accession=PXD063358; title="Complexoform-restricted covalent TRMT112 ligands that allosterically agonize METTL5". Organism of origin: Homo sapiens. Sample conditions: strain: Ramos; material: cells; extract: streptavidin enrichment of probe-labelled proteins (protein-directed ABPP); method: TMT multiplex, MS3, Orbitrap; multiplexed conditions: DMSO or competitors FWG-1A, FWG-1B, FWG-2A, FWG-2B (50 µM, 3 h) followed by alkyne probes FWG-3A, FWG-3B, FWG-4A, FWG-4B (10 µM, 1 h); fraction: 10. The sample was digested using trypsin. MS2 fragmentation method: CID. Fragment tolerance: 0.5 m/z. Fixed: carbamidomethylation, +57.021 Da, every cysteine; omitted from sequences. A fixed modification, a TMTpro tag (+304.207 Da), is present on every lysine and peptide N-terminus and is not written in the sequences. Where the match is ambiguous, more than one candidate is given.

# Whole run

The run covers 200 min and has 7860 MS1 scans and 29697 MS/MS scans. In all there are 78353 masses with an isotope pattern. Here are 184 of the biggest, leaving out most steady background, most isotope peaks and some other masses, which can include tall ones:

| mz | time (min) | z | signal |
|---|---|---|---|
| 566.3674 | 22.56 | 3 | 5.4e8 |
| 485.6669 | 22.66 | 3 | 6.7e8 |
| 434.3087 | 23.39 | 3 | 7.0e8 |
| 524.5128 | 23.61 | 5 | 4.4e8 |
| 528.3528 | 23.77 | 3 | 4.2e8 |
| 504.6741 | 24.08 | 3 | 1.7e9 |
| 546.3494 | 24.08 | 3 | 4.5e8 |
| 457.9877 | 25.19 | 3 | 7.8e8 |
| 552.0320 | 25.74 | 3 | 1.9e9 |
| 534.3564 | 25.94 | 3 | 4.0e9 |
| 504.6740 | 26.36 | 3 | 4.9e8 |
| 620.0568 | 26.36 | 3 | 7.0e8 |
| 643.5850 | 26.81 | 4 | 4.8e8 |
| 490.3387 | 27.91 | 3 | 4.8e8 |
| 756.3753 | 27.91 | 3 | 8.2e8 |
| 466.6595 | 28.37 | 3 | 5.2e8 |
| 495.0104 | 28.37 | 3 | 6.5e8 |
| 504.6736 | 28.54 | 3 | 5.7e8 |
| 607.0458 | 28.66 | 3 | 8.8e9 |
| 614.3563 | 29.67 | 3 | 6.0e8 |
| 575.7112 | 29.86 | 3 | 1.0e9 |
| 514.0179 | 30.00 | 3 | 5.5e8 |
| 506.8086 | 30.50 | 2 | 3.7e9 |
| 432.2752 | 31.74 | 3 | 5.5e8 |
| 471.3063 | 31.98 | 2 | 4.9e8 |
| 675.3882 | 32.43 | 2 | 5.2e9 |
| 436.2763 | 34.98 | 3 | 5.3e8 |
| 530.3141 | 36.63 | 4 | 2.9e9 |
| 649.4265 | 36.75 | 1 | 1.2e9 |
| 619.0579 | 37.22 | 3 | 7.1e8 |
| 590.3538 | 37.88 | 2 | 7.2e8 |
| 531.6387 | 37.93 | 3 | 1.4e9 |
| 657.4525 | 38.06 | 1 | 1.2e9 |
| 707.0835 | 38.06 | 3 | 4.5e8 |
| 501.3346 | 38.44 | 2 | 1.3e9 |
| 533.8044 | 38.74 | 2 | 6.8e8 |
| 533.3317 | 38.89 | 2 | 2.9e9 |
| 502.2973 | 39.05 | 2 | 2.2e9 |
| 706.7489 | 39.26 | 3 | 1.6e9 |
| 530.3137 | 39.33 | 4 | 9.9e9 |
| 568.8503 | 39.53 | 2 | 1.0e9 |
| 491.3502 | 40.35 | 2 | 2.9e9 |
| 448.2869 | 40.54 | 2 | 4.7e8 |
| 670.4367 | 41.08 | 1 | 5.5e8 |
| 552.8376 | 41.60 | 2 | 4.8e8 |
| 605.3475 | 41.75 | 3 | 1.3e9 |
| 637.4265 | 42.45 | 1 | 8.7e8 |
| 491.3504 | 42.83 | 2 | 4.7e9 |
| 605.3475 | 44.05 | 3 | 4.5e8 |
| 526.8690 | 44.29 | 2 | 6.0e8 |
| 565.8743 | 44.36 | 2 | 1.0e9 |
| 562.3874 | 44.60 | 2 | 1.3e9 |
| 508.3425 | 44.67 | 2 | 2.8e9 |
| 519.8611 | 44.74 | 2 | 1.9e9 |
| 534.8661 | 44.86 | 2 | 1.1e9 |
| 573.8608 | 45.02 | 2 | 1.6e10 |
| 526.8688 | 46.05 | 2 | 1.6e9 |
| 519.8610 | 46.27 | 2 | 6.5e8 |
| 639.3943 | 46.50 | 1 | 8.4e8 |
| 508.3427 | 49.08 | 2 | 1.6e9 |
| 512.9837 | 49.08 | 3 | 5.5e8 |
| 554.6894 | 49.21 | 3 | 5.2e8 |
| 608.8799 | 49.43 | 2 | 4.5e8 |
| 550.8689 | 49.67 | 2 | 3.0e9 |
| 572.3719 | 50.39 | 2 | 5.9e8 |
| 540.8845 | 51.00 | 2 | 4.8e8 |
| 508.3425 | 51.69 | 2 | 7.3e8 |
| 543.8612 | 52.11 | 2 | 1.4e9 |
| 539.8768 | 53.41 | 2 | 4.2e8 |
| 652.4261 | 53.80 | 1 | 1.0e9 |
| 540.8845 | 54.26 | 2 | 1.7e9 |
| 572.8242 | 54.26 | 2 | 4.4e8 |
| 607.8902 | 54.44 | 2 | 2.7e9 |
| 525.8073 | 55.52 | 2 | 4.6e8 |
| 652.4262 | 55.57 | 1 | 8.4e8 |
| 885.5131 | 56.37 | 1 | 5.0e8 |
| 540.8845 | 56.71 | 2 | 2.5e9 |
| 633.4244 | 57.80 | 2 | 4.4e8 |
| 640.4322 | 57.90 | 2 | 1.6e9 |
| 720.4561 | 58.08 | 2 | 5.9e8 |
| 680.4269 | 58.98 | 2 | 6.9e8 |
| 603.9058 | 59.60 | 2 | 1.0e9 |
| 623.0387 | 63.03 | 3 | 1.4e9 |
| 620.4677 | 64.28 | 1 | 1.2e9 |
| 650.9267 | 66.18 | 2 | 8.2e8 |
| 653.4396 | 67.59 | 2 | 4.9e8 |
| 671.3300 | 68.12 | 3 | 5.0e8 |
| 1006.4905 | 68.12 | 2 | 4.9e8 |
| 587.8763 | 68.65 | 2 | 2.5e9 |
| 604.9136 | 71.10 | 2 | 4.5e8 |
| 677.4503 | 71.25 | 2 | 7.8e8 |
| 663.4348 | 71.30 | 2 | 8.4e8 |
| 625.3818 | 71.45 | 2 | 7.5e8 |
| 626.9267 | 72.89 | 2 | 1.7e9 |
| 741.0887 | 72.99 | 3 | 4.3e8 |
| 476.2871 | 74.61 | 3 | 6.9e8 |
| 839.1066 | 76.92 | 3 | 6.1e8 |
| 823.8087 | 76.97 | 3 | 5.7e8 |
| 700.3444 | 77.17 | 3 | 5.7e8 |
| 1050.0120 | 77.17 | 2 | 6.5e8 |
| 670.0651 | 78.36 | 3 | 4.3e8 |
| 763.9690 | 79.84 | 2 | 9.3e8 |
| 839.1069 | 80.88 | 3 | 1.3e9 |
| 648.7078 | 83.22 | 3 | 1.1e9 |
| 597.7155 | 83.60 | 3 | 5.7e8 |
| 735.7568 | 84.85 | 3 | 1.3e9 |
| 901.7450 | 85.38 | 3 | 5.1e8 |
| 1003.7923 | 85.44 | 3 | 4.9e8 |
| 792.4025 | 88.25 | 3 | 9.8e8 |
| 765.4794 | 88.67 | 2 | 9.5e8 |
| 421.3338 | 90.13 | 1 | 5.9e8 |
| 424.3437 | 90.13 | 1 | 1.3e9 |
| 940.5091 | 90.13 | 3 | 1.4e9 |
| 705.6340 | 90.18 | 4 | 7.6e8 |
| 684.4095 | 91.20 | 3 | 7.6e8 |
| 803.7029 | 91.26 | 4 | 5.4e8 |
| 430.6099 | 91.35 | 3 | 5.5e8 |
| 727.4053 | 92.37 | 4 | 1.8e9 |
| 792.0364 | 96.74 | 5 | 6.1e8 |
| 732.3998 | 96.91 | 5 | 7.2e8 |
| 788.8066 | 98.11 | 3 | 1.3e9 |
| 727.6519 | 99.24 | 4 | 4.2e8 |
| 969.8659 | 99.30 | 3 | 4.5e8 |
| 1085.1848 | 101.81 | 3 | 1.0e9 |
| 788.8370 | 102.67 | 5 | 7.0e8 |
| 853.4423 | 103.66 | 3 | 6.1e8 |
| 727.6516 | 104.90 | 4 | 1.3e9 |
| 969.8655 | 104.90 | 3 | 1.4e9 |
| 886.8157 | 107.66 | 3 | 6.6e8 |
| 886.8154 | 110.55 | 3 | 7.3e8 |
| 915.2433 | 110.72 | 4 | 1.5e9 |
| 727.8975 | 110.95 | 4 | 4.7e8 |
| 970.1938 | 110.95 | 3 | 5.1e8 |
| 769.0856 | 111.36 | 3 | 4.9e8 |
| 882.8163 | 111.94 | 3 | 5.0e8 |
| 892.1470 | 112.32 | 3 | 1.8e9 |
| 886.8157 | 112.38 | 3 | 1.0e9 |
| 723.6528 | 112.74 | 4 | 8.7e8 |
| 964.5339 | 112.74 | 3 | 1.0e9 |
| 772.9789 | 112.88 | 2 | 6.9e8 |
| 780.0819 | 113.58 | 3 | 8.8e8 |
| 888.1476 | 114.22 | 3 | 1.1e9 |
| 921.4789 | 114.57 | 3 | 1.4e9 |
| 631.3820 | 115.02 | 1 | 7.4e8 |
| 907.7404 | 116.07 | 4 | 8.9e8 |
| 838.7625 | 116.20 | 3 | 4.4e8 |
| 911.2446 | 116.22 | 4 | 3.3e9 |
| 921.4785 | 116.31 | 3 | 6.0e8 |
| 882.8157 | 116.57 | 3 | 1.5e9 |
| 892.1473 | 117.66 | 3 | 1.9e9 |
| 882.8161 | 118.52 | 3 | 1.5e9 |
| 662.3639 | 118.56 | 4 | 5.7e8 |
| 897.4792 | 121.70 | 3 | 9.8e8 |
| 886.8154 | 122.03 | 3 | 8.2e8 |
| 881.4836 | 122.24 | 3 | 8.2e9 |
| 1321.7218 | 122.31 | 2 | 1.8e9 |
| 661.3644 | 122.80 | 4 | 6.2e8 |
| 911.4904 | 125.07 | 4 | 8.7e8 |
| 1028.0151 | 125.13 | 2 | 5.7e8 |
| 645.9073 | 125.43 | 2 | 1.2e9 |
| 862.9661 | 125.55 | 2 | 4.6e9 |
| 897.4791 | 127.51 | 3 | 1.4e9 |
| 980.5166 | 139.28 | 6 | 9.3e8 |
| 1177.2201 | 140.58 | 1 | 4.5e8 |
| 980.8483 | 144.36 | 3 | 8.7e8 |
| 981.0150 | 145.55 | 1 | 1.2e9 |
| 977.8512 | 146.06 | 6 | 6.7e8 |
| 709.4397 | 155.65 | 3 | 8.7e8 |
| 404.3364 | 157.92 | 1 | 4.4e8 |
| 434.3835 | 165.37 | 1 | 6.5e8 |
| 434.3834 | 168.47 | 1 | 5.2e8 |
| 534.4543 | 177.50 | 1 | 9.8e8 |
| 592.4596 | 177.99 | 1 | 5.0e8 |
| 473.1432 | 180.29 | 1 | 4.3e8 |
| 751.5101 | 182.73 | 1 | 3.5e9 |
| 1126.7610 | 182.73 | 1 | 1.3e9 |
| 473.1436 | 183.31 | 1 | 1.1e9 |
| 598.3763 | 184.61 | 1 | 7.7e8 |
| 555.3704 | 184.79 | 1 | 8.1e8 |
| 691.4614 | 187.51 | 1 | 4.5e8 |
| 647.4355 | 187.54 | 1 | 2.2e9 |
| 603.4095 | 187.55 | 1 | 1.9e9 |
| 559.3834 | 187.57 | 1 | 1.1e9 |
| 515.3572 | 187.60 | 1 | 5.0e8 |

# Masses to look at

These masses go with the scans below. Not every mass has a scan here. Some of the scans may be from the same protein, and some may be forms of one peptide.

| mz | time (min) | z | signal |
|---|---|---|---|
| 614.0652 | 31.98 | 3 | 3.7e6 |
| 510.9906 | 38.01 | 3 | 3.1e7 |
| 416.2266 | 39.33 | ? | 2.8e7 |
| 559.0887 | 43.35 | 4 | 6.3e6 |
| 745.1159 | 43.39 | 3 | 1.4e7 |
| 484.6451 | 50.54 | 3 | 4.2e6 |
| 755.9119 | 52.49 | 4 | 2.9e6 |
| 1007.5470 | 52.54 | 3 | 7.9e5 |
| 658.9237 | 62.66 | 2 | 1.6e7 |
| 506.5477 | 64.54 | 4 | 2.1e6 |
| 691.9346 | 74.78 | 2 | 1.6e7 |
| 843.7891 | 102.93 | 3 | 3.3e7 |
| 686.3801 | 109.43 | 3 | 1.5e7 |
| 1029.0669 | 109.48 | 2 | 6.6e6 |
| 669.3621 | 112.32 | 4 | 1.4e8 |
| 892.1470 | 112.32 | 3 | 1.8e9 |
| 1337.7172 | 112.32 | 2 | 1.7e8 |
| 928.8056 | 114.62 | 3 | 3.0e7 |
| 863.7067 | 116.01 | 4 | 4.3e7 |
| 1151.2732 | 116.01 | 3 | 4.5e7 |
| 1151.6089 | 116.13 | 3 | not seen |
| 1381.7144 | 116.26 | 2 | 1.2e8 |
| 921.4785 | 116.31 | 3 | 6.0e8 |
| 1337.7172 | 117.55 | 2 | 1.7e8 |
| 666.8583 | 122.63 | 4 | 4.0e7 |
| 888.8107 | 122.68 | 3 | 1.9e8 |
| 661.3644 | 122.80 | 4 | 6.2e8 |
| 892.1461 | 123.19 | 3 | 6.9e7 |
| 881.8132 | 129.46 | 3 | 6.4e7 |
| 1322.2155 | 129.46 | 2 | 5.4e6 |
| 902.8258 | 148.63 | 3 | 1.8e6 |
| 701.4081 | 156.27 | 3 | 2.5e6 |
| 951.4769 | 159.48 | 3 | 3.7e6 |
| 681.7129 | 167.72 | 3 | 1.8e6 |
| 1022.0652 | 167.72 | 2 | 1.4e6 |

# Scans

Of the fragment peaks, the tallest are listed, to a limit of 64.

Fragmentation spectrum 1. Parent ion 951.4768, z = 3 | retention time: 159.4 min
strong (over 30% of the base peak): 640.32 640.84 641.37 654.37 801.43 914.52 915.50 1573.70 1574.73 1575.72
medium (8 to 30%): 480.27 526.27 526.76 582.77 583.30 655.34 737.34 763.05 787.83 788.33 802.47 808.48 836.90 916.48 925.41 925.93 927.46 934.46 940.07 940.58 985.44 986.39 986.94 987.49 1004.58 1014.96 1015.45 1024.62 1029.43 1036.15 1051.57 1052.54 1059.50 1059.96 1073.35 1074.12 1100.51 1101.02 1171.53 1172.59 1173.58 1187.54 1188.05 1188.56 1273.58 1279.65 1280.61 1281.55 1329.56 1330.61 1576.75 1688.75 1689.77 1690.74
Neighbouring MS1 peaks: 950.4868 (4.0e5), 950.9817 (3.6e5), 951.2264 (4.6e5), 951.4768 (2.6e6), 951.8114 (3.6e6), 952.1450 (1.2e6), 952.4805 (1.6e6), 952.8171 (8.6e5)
Ions assigned:
  480.27 y4
  526.27 b6++
  583.30 b7++
  640.32 b8++
  654.37 b3
  655.34 b3 13C
  801.43 b4
  914.52 b5
  934.46 b14++
  985.44 y8
  1051.57 b6
  1052.54 b6 13C
  1073.35 b16++
  1171.53 y10
  1279.65 b8
  1329.56 y12
  1573.70 y14
  1688.75 y15
Potential peptides:
1) SFDFIHLDPFGTSVNYLDSAFR (99%)
Source protein: tRNA (guanine(27)-N(2))-dimethyltransferase (TRMT1L, Q7Z2T5)

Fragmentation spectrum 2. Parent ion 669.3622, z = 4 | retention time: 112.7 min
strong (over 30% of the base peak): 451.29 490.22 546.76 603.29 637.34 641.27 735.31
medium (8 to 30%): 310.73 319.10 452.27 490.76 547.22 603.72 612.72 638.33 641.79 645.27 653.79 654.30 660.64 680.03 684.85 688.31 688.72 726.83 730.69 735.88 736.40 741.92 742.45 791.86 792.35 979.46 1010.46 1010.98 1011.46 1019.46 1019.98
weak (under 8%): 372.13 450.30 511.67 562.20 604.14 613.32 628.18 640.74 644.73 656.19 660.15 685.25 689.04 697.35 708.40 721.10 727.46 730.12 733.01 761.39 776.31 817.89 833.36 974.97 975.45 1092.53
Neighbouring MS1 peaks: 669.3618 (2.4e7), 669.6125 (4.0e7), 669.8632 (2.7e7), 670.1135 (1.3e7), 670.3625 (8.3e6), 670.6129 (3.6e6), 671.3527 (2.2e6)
Ions assigned:
  451.29 y1
  452.27 y1 13C
  490.22 b5++
  546.76 b6++
  637.34 y2
  638.33 y2 13C
  641.27 y9++
  684.85 y10++
  697.35 b9++
  708.40 y3
  735.31 y11++
  761.39 b4
  791.86 y12++
  974.97 b15-H2O++
  979.46 b5
  1019.46 b16++
  1092.53 b6
Potential peptides:
1) INTQW(diox)LLTSGTTEANAWK (85%)
2) other (15%)
Source protein: Streptavidin (P22629, Streptomyces avidinii), a common contaminant

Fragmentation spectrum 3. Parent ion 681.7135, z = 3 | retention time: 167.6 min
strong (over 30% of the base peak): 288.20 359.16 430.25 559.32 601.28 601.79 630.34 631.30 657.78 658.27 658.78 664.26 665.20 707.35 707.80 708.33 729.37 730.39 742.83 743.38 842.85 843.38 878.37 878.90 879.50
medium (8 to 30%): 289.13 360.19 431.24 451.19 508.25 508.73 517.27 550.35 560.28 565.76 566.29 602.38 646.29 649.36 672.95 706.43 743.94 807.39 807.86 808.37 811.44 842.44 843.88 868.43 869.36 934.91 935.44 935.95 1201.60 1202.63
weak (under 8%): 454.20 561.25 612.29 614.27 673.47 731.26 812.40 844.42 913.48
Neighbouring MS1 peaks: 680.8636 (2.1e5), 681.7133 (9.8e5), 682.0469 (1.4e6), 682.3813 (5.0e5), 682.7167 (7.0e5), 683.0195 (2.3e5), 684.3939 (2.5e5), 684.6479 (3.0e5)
Ions assigned:
  288.20 y2
  359.16 y3
  360.19 y3 13C
  430.25 y4
  431.24 y4 13C
  508.25 b6++
  517.27 b2
  559.32 y5
  560.28 y5 13C
  565.76 b7++
  601.28 b8++
  612.29 y6-H2O
  630.34 y6
  631.30 y6 13C
  658.27 b9++
  673.47 y13-H2O++
  707.80 b10++
  729.37 y7
  730.39 y7 13C
  743.38 b11++
  807.86 b12++
  811.44 b4
  812.40 b4 13C
  842.44 y8
  843.38 b13++
  868.43 b5
  878.90 b14++
  913.48 y9
  935.44 b15++
  1201.60 b8
  1202.63 b8 13C
Potential peptides:
1) LVYMGFDALVAEAALR (99%)
Source protein: NEDD8 ultimate buster 1 (NUB1, Q9Y5A7)

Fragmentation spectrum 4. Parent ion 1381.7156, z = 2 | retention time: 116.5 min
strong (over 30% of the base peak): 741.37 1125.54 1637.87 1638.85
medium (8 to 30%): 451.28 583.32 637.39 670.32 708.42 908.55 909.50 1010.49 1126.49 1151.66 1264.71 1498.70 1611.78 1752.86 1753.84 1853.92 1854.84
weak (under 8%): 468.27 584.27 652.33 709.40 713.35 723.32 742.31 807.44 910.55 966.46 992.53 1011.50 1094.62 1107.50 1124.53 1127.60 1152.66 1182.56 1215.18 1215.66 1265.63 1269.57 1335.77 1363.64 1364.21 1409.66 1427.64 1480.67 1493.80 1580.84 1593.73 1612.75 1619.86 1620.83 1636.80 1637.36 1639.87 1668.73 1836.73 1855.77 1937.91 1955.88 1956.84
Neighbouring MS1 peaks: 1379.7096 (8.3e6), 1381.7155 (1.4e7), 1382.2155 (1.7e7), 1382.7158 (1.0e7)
Ions assigned:
  451.28 y1
  468.27 b1
  583.32 b2
  584.27 b2 13C
  637.39 y2
  652.33 b3-H2O
  670.32 b3
  708.42 y3
  709.40 y3 13C
  713.35 a4
  723.32 b4-H2O
  741.37 b4
  742.31 b4 13C
  807.44 y4
  908.55 y5
  909.50 b6
  910.55 b6 13C
  992.53 b7-H2O
  1010.49 b7
  1094.62 y6
  1107.50 b8-H2O
  1125.54 b8
  1126.49 b8 13C
  1151.66 y7
  1152.66 y7 13C
  1182.56 b9
  1264.71 y8
  1265.63 y8 13C
  1269.57 b10
  1335.77 y9
  1409.66 b12-H2O
  1427.64 b12
  1480.67 b13-H2O
  1493.80 y11
  1498.70 b13
  1580.84 y12
  1593.73 b14-H2O
  1611.78 b14
  1612.75 b14 13C
  1619.86 y13-H2O
  1637.87 y13
  1638.85 y13 13C
  1668.73 b15
  1752.86 y14
  1753.84 y14 13C
  1853.92 y15
  1854.84 b16
  1855.77 b16 13C
  1937.91 b17-H2O
  1955.88 b17
  1956.84 b17 13C
Potential peptides:
1) YDSAPATDGSGTALGWTVAWK (99%)
Source protein: Streptavidin (P22629, Streptomyces avidinii), a common contaminant

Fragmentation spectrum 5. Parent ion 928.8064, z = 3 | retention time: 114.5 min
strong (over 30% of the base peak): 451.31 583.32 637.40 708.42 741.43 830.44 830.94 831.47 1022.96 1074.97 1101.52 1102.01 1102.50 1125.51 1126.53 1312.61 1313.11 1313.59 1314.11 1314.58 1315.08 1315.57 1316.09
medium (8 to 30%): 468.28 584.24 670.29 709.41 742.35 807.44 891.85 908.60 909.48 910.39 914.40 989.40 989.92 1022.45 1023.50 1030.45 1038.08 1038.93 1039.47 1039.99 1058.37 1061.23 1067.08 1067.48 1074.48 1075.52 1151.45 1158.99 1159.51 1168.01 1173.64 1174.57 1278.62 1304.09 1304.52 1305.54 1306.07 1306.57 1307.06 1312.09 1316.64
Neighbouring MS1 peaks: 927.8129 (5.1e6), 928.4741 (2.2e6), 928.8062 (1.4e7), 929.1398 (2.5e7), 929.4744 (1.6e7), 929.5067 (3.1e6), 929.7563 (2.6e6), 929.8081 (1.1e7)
Ions assigned: no assignments
Potential peptides: none found

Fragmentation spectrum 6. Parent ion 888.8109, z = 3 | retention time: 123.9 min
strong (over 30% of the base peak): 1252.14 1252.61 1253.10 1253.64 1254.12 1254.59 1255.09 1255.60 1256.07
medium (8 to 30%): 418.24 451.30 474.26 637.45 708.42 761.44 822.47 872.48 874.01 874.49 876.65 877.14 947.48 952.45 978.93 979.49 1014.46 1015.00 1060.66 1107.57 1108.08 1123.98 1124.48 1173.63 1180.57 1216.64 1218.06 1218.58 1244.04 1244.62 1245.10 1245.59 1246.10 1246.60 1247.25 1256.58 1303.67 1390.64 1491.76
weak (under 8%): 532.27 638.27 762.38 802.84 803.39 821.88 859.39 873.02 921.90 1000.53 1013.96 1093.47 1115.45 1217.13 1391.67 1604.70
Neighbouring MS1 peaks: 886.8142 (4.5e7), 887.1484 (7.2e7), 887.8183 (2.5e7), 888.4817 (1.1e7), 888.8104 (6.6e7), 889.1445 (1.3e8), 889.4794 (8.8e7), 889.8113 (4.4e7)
Relative to scan 2, the neutral mass is about 10.01 Da lighter. Recurring here: scan 2's b4, y1, y2 and y3. Moved by the same mass, divided by the ion's charge: scan 2's b16++ to 1014.46.
Ions assigned:
  418.24 b1
  451.30 y1
  474.26 b5++
  532.27 b2
  637.45 y2
  638.27 y2 13C
  708.42 y3
  761.44 b4
  762.38 b4 13C
  802.84 y12++
  822.47 y4
  859.39 y13++
  921.90 b14++
  947.48 b5
  952.45 y14++
  978.93 b15++
  1014.46 b16++
  1060.66 b6
  1107.57 b17++
  1123.98 y17++
  1173.63 b7
  1246.60 y8
  1303.67 y9
  1390.64 y10
  1391.67 y10 13C
  1491.76 y11
  1604.70 y12
Potential peptides:
1) INTQWLLTSGTTEANAWK with a sodium ion in place of a proton (+21.982 Da); the site is not settled (90%)
Source protein: Streptavidin (P22629, Streptomyces avidinii), a common contaminant

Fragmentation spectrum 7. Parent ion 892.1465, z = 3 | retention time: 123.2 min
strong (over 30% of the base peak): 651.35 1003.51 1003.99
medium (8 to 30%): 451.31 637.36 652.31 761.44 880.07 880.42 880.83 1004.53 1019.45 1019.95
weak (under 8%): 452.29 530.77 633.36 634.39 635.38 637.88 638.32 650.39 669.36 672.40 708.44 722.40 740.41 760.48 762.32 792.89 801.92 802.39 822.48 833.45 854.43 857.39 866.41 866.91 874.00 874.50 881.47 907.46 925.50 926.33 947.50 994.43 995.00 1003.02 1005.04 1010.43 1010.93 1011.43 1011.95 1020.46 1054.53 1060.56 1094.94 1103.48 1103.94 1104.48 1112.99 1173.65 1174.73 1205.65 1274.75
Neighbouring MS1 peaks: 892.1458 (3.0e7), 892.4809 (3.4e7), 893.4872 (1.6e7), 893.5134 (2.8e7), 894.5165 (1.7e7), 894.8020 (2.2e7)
Ions assigned:
  451.31 y1
  452.29 y1 13C
  633.36 b3
  651.35 y2-H2O
  669.36 y2
  722.40 y3-H2O
  740.41 y3
  760.48 b11++
  761.44 b4
  762.32 b4 13C
  854.43 y4
  907.46 y5-H2O
  925.50 y5
  926.33 y5 13C
  947.50 b5
  1003.51 b16++
  1054.53 y6
  1060.56 b6
  1173.65 b7
  1174.73 b7 13C
  1274.75 b8
Potential peptides:
1) INTQWLLTSGTTEANAW(diox)K (40%)
2) other (60%)
Source protein: Streptavidin (P22629, Streptomyces avidinii), a common contaminant, if the peptide is right

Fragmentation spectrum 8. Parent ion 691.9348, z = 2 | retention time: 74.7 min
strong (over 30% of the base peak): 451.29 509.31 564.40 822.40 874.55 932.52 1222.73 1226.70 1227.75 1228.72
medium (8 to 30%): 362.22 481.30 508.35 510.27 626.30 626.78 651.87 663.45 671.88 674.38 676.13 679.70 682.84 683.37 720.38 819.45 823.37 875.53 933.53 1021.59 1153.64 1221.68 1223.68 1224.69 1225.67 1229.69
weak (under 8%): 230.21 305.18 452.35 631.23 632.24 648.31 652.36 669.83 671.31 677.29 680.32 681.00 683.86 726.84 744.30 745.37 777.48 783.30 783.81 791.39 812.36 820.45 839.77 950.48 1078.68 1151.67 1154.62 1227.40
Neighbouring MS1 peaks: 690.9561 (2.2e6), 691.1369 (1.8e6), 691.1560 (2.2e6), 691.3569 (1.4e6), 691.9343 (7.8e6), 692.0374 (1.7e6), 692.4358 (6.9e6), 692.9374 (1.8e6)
Ions assigned:
  362.22 b1
  451.29 y1
  452.35 y1 13C
  481.30 a2
  509.31 b2
  510.27 b2 13C
  564.40 y2
  663.45 y3
  682.84 p-H2O++
  720.38 b4
  777.48 y4
  791.39 a5
  819.45 b5
  820.45 b5 13C
  874.55 y5
  875.53 y5 13C
  932.52 b6
  933.53 b6 13C
  1021.59 y6
Potential peptides:
1) GFPNVLK (99%)
Source protein: Mpv17-like protein 2 (MPV17L2, Q567V2)

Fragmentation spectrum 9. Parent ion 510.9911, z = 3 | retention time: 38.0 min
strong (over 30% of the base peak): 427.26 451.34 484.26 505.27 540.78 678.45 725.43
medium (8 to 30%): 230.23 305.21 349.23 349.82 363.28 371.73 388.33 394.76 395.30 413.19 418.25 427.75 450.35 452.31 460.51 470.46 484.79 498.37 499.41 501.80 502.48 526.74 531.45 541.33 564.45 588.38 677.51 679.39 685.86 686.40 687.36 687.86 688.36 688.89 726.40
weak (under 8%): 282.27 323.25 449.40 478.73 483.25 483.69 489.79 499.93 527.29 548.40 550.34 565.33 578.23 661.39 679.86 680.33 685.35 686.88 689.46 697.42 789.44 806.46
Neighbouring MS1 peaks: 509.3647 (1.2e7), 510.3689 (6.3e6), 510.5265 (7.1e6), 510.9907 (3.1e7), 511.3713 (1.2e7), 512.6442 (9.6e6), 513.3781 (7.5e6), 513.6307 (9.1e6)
Ions assigned:
  363.28 b4++
  418.25 b1 or b5-H2O++
  427.26 b5++
  451.34 y1
  452.31 y1 13C
  484.26 b6++
  505.27 p-H2O+++
  531.45 b2
  540.78 b7++
  564.45 y2
  565.33 y2 13C
  588.38 b3
  661.39 y3-NH3
  678.45 y3
  679.39 y3 13C
  725.43 b4
  726.40 b4 13C
  806.46 y4
Potential peptides:
1) LLGHQNLK (99%)
Source protein: Hyaluronan mediated motility receptor (HMMR, O75330)

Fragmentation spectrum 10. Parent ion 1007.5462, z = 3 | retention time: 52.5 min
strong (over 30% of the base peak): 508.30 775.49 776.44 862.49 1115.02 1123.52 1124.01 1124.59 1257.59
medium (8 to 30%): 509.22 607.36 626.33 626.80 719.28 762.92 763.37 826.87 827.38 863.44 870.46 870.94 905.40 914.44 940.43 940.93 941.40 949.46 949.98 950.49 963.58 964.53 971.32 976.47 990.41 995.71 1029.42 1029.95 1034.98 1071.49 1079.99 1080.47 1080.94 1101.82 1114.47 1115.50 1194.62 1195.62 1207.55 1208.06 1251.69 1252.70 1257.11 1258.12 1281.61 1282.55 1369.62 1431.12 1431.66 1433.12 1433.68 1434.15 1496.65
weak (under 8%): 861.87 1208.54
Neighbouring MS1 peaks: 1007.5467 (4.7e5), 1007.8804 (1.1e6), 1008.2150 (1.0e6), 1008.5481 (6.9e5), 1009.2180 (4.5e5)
Ions assigned:
  508.30 y2
  509.22 y2 13C
  607.36 y3
  626.33 b7++
  762.92 b9++
  775.49 y5
  776.44 y5 13C
  826.87 b11++
  862.49 y6
  863.44 y6 13C
  870.94 b12++
  914.44 b13++
  949.46 b14++
  963.58 y7
  964.53 y7 13C
  1029.95 b15++
  1079.99 b16++
  1115.02 b17-H2O++ or b17-NH3++
  1124.01 b17++
  1194.62 y9
  1208.06 b19++
  1251.69 b7
  1252.70 b7 13C
  1257.59 b20++
  1281.61 y10
  1282.55 y10 13C
  1496.65 y13
Potential peptides:
1) KSSSGPVWSGASSACTSPAVGK (99%)
Source protein: G2 and S phase-expressed protein 1 (GTSE1, Q9NYZ3)

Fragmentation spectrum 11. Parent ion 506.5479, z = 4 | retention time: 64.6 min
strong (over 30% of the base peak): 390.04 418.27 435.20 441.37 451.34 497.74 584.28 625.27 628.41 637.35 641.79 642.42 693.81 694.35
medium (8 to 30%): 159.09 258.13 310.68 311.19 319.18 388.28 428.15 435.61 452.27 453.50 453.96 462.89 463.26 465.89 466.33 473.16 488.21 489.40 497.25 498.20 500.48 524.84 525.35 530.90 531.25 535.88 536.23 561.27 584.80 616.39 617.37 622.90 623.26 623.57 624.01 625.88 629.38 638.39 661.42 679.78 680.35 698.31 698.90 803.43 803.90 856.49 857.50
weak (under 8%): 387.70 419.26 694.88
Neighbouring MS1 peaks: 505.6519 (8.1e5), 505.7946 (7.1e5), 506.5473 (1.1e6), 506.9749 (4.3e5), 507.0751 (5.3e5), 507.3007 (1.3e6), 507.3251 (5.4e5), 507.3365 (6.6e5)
Ions assigned:
  159.09 imm. W
  319.18 y2++
  387.70 y3++
  390.04 y7+++
  418.27 b1
  419.26 b1 13C
  451.34 y1
  452.27 y1 13C
  497.74 b6++
  561.27 b7++
  584.28 y7++
  625.27 b9++
  628.41 b3
  629.38 b3 13C
  637.35 y2
  638.39 y2 13C
  641.79 y8++
  693.81 b10++
  698.31 y9++
  803.43 y11++
  856.49 b5
  857.50 b5 13C
Potential peptides:
1) LPLLDHQGAHWK (99%)
Source protein: Battenin (CLN3, Q13286)

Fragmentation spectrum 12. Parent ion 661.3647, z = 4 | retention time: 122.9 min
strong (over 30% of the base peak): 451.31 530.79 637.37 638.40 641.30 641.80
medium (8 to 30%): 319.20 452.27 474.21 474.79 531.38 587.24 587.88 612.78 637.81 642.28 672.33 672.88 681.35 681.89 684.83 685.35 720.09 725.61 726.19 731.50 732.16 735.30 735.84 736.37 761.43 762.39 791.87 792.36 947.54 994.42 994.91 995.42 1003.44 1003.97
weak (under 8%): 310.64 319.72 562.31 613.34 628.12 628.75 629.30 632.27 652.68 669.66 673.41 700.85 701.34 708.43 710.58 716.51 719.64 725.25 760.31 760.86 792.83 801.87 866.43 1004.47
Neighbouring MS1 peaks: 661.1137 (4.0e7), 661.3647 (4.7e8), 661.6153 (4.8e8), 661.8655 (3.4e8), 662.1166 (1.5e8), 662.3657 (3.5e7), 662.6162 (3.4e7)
Compared with scan 6, this peptide measures about 21.98 Da lighter. The peaks in common include scan 6's b4, b5, y1, y2 and y3.
Ions assigned:
  319.20 y2++
  451.31 y1
  452.27 y1 13C
  530.79 b6++
  562.31 y7++
  612.78 y8++
  637.37 y2
  641.30 y9++
  672.33 b9-H2O++
  681.35 b9++
  685.35 y10++
  700.85 b10-H2O++
  708.43 y3
  735.84 y11++
  761.43 b4
  762.39 b4 13C
  792.36 y12++
  866.43 b13-H2O++
  947.54 b5
  1003.97 b16++
Potential peptides:
1) INTQWLLTSGTTEANAWK (99%)
Source protein: Streptavidin (P22629, Streptomyces avidinii), a common contaminant

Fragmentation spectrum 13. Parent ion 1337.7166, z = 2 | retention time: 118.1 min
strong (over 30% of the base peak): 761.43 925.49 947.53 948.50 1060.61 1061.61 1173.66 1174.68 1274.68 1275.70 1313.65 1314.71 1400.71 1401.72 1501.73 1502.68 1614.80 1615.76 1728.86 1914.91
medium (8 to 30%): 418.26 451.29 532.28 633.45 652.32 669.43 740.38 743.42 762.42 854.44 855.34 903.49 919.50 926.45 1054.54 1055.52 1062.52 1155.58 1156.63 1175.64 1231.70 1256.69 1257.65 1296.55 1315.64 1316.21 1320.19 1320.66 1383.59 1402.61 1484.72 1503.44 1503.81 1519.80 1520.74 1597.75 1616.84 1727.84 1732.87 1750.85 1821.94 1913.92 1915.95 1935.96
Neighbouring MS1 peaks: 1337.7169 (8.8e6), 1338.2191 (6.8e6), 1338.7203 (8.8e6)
Relative to scan 12, the neutral mass is about 31.99 Da heavier. Shared peaks include that scan's b4, b5 and y1. Shifted by that mass: that scan's y2 to 669.43, y3 to 740.38.
Ions assigned:
  418.26 b1
  451.29 y1
  532.28 b2
  633.45 b3
  652.32 y2-NH3
  669.43 y2
  740.38 y3
  743.42 b4-H2O
  761.43 b4
  762.42 b4 13C
  854.44 y4
  855.34 y4 13C
  919.50 a5
  925.49 y5
  926.45 y5 13C
  947.53 b5
  1054.54 y6
  1055.52 y6 13C
  1060.61 b6
  1061.61 b6 13C
  1155.58 y7
  1173.66 b7
  1256.69 b8-H2O or y8
  1257.65 b8-NH3
  1274.68 b8
  1296.55 y9-NH3
  1313.65 y9
  1314.71 y9 13C
  1383.59 y10-NH3
  1400.71 y10
  1401.72 b10-NH3
  1402.61 b10-NH3 13C
  1484.72 y11-NH3
  1501.73 y11
  1519.80 b11
  1597.75 y12-NH3
  1614.80 y12
  1727.84 y13
  1732.87 b13-NH3
  1913.92 y14
Potential peptides:
1) INTQWLLTSGTTEANAW(diox)K (90%)
Source protein: Streptavidin (P22629, Streptomyces avidinii), a common contaminant

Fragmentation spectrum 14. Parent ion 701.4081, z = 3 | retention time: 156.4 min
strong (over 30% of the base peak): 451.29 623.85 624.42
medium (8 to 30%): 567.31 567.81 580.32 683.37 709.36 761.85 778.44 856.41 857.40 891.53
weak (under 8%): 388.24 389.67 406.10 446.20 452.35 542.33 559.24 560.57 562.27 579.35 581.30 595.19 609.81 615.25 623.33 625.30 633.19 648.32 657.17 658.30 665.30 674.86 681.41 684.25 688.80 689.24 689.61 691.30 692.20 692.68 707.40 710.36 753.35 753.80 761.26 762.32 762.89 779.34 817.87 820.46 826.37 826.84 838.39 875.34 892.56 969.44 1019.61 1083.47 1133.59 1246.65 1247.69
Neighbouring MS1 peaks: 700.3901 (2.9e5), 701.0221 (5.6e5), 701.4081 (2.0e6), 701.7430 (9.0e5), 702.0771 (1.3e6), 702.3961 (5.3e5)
Ions assigned:
  446.20 b6++
  451.29 y1
  452.35 y1 13C
  567.31 b8++
  580.32 y2
  581.30 y2 13C
  623.85 b9++
  707.40 b4
  709.36 y3
  710.36 y3 13C
  761.85 b11++
  778.44 b5
  779.34 b5 13C
  826.37 b12++
  838.39 y4-H2O
  856.41 y4
  857.40 y4 13C
  891.53 b6
  892.56 b6 13C
  969.44 y5
  1019.61 b7
  1083.47 y6
  1133.59 b8
  1246.65 b9
  1247.69 b9 13C
Potential peptides:
1) AALFALQNLFEEK (99%)
Source protein: Methionine synthase (MTR, Q99707)

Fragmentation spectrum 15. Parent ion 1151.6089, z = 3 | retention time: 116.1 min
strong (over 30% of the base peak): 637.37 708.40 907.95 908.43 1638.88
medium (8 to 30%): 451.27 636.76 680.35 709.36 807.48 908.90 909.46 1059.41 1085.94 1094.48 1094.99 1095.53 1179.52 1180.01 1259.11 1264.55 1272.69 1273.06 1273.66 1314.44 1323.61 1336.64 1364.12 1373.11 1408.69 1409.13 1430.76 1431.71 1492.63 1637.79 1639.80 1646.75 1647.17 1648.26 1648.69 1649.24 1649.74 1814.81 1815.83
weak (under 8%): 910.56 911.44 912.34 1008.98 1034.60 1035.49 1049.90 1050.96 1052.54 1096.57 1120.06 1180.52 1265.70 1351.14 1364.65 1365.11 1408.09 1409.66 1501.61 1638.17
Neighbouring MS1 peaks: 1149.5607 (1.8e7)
Ions assigned:
  451.27 y1
  636.76 b8++
  637.37 y2
  680.35 b3
  708.40 y3
  709.36 y3 13C
  807.48 y4
  907.95 b14++
  908.43 y5
  1008.98 b17++
  1049.90 b18-H2O++
  1059.41 b18++
  1094.99 b19++
  1179.52 b21++
  1272.69 b8
  1273.06 b22++
  1323.61 b23++
  1336.64 y23++
  1364.12 b24-NH3++ or b24-H2O++
  1373.11 b24++
  1408.69 b25++
  1430.76 b10
  1431.71 b10 13C
  1637.79 y13
  1814.81 b14
  1815.83 b14 13C
Potential peptides:
1) YVLTGRYDSAPATDGSGTALGWTVAWK picked at isotope +1 (99%)
Source protein: Streptavidin (P22629, Streptomyces avidinii), a common contaminant

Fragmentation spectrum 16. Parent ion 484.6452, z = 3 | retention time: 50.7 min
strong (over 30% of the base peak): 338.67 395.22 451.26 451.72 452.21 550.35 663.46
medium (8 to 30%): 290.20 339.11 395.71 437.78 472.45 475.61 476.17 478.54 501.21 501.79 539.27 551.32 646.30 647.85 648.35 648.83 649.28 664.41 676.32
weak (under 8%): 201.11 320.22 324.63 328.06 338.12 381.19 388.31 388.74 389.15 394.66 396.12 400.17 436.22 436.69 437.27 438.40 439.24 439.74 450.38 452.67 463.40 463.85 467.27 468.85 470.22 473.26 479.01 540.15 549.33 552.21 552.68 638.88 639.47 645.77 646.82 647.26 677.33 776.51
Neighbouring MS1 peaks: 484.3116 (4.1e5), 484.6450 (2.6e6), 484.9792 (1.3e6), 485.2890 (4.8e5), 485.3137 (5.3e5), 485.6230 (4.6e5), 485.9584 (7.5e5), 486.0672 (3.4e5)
Ions assigned:
  338.67 b3++
  388.74 y4++
  395.22 b4++
  451.26 y1
  451.72 b5++
  501.21 b6++
  539.27 b2
  540.15 b2 13C
  550.35 y2
  551.32 y2 13C
  648.35 a3
  663.46 y3
  664.41 y3 13C
  676.32 b3
  677.33 b3 13C
  776.51 y4
Potential peptides:
1) AYHLLVK (98%)
Source protein: Methionine synthase (MTR, Q99707)

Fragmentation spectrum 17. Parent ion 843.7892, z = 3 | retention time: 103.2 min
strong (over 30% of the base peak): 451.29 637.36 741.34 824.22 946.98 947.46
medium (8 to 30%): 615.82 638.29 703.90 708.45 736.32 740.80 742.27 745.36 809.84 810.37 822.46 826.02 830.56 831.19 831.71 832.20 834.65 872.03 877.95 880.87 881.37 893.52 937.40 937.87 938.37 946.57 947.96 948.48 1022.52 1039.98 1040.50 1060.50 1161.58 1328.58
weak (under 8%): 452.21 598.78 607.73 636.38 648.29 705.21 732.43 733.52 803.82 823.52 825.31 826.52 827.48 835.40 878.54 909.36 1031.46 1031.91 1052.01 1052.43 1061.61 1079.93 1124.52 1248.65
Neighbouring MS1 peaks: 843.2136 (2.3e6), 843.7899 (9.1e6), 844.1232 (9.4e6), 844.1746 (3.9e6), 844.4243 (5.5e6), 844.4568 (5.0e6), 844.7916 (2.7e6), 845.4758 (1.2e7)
Against scan 12, the neutral mass is about 113.08 Da lighter. The peaks in common include scan 12's y1, y2 and y3. Shifted by that mass, divided by the ion's charge: scan 12's b4 to 648.29 (b3 here), b16++ to 946.98 (b15++ here).
Ions assigned:
  451.29 y1
  452.21 y1 13C
  615.82 b8-H2O++
  637.36 y2
  638.29 y2 13C
  648.29 b3
  703.90 b10++
  708.45 y3
  745.36 b11-H2O++
  822.46 y4
  823.52 y4 13C
  893.52 y5
  946.98 b15++
  947.46 b5
  1022.52 y6
  1039.98 b16++
  1060.50 b6
  1061.61 b6 13C
  1161.58 b7
  1248.65 b8
Potential peptides:
1) NTQWLLTSGTTEANAWK (99%)
Source protein: Streptavidin (P22629, Streptomyces avidinii), a common contaminant

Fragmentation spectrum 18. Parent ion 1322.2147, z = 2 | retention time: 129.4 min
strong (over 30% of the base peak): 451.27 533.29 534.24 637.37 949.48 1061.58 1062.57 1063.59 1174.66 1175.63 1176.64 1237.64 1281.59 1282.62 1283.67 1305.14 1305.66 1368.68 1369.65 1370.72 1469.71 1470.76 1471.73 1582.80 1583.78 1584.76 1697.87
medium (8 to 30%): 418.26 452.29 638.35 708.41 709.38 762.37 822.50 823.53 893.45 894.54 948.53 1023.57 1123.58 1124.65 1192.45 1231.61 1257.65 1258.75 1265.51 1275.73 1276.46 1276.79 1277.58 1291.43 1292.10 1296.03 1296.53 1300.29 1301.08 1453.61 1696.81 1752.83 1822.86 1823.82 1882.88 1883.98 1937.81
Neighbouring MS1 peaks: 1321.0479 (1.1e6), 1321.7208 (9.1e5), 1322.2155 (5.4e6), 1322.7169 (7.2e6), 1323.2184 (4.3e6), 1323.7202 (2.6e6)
Relative to scan 12, this peptide measures about 0.99 Da heavier. The peaks in common include scan 12's y1, y2 and y3.
Ions assigned:
  418.26 b1
  451.27 y1
  533.29 b2
  637.37 y2
  708.41 y3
  762.37 b4
  822.50 y4
  823.53 y4 13C
  893.45 y5
  948.53 b5
  1061.58 b6
  1123.58 y7
  1174.66 b7
  1257.65 b8-H2O
  1258.75 b8-NH3
  1275.73 b8
  1281.59 y9
  1368.68 y10
  1469.71 y11
  1582.80 y12
Potential peptides:
1) IN(deam)TQWLLTSGTTEANAWK (90%)
2) INTQ(deam)WLLTSGTTEANAWK (5%)
Source protein: Streptavidin (P22629, Streptomyces avidinii), a common contaminant

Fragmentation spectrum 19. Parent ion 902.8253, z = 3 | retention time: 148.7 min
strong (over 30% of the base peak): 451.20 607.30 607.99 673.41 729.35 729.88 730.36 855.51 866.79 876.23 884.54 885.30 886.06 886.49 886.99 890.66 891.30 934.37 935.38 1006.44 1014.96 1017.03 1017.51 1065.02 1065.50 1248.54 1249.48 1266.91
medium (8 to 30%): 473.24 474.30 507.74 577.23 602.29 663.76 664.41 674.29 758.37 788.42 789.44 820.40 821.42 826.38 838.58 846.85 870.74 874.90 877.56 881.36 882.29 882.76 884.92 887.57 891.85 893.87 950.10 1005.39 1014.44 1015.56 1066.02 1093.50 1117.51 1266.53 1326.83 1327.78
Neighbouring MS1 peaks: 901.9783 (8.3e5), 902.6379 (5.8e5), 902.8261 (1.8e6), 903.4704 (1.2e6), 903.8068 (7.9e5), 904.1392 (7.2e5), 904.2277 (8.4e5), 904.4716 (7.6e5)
Ions assigned:
  473.24 y4
  602.29 y5
  673.41 y6
  674.29 y6 13C
  788.42 b4
  820.40 y7
  886.49 b14++
  934.37 y8
  1005.39 y9
  1017.03 b16++
  1326.83 b9
Potential peptides:
1) ELQLILQALGTSQANM(ox)AEGQLR picked at isotope +2 (85%)
2) other (15%)
Source protein: Glutamyl-tRNA(Gln) amidotransferase subunit B, mitochondrial (GATB, O75879)

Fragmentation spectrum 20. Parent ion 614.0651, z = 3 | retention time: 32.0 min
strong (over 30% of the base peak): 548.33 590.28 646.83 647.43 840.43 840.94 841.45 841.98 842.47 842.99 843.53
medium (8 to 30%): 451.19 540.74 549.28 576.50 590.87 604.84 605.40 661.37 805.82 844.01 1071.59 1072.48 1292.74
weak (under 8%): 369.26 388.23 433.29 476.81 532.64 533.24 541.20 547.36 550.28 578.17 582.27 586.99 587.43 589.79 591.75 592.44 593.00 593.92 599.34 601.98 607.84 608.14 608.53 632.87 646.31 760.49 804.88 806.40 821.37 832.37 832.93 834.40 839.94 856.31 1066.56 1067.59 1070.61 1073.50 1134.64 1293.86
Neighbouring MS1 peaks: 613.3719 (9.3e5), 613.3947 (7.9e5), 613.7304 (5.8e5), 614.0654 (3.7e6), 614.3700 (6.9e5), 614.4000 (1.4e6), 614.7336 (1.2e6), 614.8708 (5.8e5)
Ions assigned:
  369.26 b1++
  451.19 y1
  476.81 b3++
  540.74 b4++
  548.33 y2
  549.28 y2 13C
  590.28 b5++
  646.83 b6++
  661.37 y3
  760.49 y4
  1292.74 b6
  1293.86 b6 13C
Potential peptides:
1) KQSQVIPK (99%)
Source protein: Glutamyl-tRNA(Gln) amidotransferase subunit B, mitochondrial (GATB, O75879)

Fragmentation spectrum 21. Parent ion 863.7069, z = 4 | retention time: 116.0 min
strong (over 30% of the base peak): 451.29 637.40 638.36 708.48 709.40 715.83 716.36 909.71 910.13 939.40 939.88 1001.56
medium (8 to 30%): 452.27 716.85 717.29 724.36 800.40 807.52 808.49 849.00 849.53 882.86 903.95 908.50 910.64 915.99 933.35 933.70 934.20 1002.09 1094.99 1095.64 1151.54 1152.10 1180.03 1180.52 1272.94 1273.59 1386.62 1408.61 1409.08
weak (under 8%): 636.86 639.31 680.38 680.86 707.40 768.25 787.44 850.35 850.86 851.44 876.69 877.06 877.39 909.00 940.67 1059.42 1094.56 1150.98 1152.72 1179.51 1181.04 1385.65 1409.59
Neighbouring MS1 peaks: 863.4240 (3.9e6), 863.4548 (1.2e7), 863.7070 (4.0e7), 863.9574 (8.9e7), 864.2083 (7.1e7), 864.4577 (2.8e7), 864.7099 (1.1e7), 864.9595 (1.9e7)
Against scan 4, this peptide measures about 689.38 Da heavier. The peaks in common include scan 4's y1, y2, y3, y4 and y5.
Ions assigned:
  451.29 y1
  452.27 y1 13C
  636.86 b8++
  637.40 y2
  638.36 y2 13C
  680.38 b3
  708.48 y3
  709.40 y3 13C
  716.36 b10++
  800.40 b12++
  807.52 y4
  877.06 y14++
  908.50 y5
  1094.99 b19++
  1150.98 b20++
  1180.03 b21++
  1272.94 b22++
  1386.62 y24++
  1408.61 b25++
Potential peptides:
1) YVLTGRYDSAPATDGSGTALGWTVAWK (99%)
Source protein: Streptavidin (P22629, Streptomyces avidinii), a common contaminant

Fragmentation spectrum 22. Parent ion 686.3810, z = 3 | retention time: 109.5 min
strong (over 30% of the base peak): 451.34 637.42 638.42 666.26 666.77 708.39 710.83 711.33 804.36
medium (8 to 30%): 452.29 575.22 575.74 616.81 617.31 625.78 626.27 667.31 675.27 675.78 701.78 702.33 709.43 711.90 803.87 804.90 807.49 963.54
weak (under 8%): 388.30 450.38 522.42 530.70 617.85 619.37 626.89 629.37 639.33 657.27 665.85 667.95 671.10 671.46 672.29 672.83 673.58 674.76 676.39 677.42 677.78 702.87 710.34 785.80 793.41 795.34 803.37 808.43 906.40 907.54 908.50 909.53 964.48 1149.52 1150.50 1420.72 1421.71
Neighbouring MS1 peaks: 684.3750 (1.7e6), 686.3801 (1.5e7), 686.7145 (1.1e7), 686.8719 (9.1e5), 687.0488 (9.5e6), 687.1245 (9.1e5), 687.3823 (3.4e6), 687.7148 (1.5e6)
Against scan 4, the neutral mass is about 705.30 Da lighter. Shared peaks include that scan's y1, y2, y3, y4 and y5. Shifted by that mass: that scan's b13 to 793.41 (b6 here), b14 to 906.40 (b7 here), b15 to 963.54 (b8 here), b16 to 1149.52 (b9 here).
Ions assigned:
  451.34 y1
  452.29 y1 13C
  575.22 b9++
  616.81 b10-H2O++
  619.37 y2-H2O
  625.78 b10++
  637.42 y2
  638.42 y2 13C
  666.26 b11-H2O++
  675.27 b11++
  701.78 b12-H2O++
  708.39 y3
  709.43 y3 13C
  711.33 b12++
  793.41 b6
  804.36 b13++
  807.49 y4
  808.43 y4 13C
  906.40 b7
  907.54 b7 13C
  908.50 y5
  963.54 b8
  964.48 b8 13C
  1149.52 b9
  1150.50 b9 13C
  1420.72 b12
  1421.71 b12 13C
Potential peptides:
1) DGSGTALGWTVAWK (99%)
Source protein: Streptavidin (P22629, Streptomyces avidinii), a common contaminant

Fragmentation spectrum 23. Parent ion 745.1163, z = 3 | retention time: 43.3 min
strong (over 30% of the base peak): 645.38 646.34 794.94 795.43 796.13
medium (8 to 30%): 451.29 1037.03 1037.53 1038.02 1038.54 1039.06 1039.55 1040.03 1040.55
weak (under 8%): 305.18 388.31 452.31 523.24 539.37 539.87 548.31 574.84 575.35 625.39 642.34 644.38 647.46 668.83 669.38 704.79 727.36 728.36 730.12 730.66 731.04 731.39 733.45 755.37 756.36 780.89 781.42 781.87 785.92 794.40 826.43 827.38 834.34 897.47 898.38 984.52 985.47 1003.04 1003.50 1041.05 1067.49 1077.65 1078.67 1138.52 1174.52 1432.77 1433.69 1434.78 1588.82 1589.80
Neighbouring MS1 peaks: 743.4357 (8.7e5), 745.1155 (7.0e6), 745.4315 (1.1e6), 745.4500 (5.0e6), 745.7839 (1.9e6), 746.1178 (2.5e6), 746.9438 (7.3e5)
Ions assigned:
  451.29 y1
  452.31 y1 13C
  539.37 y4++
  548.31 y2
  574.84 y5++
  625.39 y6++
  642.34 b3
  645.38 y3
  646.34 y3 13C
  668.83 y7++
  727.36 a4
  755.37 b4
  756.36 b4 13C
  785.92 b10-H2O++
  795.43 b10++
  826.43 b5
  827.38 b5 13C
  897.47 b6
  898.38 b6 13C
  984.52 b7
  985.47 b7 13C
  1067.49 b8-H2O
  1077.65 y4
  1078.67 y4 13C
  1588.82 b10
  1589.80 b10 13C
Potential peptides:
1) SSYIAASTAKPPK (99%)
Source protein: tRNA (guanine(27)-N(2))-dimethyltransferase (TRMT1L, Q7Z2T5)

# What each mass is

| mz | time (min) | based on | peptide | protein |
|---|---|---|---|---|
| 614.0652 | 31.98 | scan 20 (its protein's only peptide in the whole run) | KQSQVIPK | GATB (rests on one peptide) |
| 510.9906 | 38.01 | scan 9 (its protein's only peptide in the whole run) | LLGHQNLK | HMMR (rests on one peptide) |
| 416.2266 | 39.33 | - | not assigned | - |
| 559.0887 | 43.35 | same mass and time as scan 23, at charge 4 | SSYIAASTAKPPK | TRMT1L |
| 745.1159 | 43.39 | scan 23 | SSYIAASTAKPPK | TRMT1L |
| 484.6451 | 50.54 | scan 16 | AYHLLVK | MTR |
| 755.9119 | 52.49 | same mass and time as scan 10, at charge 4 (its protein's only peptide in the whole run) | KSSSGPVWSGASSACTSPAVGK | GTSE1 (rests on one peptide) |
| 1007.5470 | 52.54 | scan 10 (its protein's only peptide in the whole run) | KSSSGPVWSGASSACTSPAVGK | GTSE1 (rests on one peptide) |
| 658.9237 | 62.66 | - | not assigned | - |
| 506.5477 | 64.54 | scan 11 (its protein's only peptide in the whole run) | LPLLDHQGAHWK | CLN3 (rests on one peptide) |
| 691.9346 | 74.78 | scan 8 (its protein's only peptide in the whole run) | GFPNVLK | MPV17L2 (rests on one peptide) |
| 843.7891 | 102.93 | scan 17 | NTQWLLTSGTTEANAWK | Streptavidin (P22629) of Streptomyces avidinii, a contaminant |
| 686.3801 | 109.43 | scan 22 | DGSGTALGWTVAWK | Streptavidin (P22629) of Streptomyces avidinii, a contaminant |
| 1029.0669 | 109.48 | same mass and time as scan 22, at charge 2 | DGSGTALGWTVAWK | Streptavidin (P22629) of Streptomyces avidinii, a contaminant |
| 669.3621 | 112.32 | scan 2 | INTQW(diox)LLTSGTTEANAWK | Streptavidin (P22629) of Streptomyces avidinii, a contaminant |
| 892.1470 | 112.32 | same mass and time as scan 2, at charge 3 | INTQW(diox)LLTSGTTEANAWK | Streptavidin (P22629) of Streptomyces avidinii, a contaminant |
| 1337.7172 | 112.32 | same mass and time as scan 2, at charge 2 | INTQW(diox)LLTSGTTEANAWK | Streptavidin (P22629) of Streptomyces avidinii, a contaminant |
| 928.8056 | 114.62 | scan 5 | not assigned | - |
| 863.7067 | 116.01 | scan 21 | YVLTGRYDSAPATDGSGTALGWTVAWK | Streptavidin (P22629) of Streptomyces avidinii, a contaminant |
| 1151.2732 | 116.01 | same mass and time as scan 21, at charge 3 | YVLTGRYDSAPATDGSGTALGWTVAWK | Streptavidin (P22629) of Streptomyces avidinii, a contaminant |
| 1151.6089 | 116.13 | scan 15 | YVLTGRYDSAPATDGSGTALGWTVAWK picked at isotope +1 | Streptavidin (P22629) of Streptomyces avidinii, a contaminant |
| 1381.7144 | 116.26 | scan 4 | YDSAPATDGSGTALGWTVAWK | Streptavidin (P22629) of Streptomyces avidinii, a contaminant |
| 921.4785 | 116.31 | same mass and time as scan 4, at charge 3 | YDSAPATDGSGTALGWTVAWK | Streptavidin (P22629) of Streptomyces avidinii, a contaminant |
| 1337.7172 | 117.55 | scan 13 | INTQWLLTSGTTEANAW(diox)K | Streptavidin (P22629) of Streptomyces avidinii, a contaminant |
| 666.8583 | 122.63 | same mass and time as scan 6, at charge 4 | INTQWLLTSGTTEANAWK plus a sodium ion in place of a proton (+21.982 Da), site not determined | Streptavidin (P22629) of Streptomyces avidinii, a contaminant |
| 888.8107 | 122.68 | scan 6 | INTQWLLTSGTTEANAWK, carrying a sodium ion in place of a proton (+21.982 Da) at an undetermined site | Streptavidin (P22629) of Streptomyces avidinii, a contaminant |
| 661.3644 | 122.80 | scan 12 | INTQWLLTSGTTEANAWK | Streptavidin (P22629) of Streptomyces avidinii, a contaminant |
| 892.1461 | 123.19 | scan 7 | INTQWLLTSGTTEANAW(diox)K (only a guess) | Streptavidin (P22629) of Streptomyces avidinii, a contaminant, if the peptide is right |
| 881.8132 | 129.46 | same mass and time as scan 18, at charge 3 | IN(deam)TQWLLTSGTTEANAWK (site uncertain) | Streptavidin (P22629) of Streptomyces avidinii, a contaminant |
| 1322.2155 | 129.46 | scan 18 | IN(deam)TQWLLTSGTTEANAWK (site uncertain) | Streptavidin (P22629) of Streptomyces avidinii, a contaminant |
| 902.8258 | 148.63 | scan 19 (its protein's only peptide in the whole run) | ELQLILQALGTSQANM(ox)AEGQLR picked at isotope +2 | GATB (rests on one peptide) |
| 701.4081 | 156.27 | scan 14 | AALFALQNLFEEK | MTR |
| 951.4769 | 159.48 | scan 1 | SFDFIHLDPFGTSVNYLDSAFR | TRMT1L |
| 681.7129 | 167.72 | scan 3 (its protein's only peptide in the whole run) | LVYMGFDALVAEAALR | NUB1 (rests on one peptide) |
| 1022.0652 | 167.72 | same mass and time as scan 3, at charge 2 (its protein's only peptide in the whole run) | LVYMGFDALVAEAALR | NUB1 (rests on one peptide) |

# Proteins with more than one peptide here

- Scans 1 and 23: 2 peptides of tRNA (guanine(27)-N(2))-dimethyltransferase (TRMT1L, Q7Z2T5). These scans cover residues 214-226 and 366-387 of its 733 residues.
- Scans 2, 4, 6, 12, 13, 15, 17, 18, 21 and 22: 5 peptides of Streptavidin (P22629, Streptomyces avidinii), a common contaminant. These scans cover residues 78-104 and 128-145 of its 183 residues. Scan 7 may belong here too.
- Scans 14 and 16: 2 peptides of Methionine synthase (MTR, Q99707). These scans cover residues 204-216 and 519-525 of its 1265 residues.
- Scans 19 and 20: 2 peptides of Glutamyl-tRNA(Gln) amidotransferase subunit B, mitochondrial (GATB, O75879). These scans cover residues 174-181 and 238-259 of its 557 residues.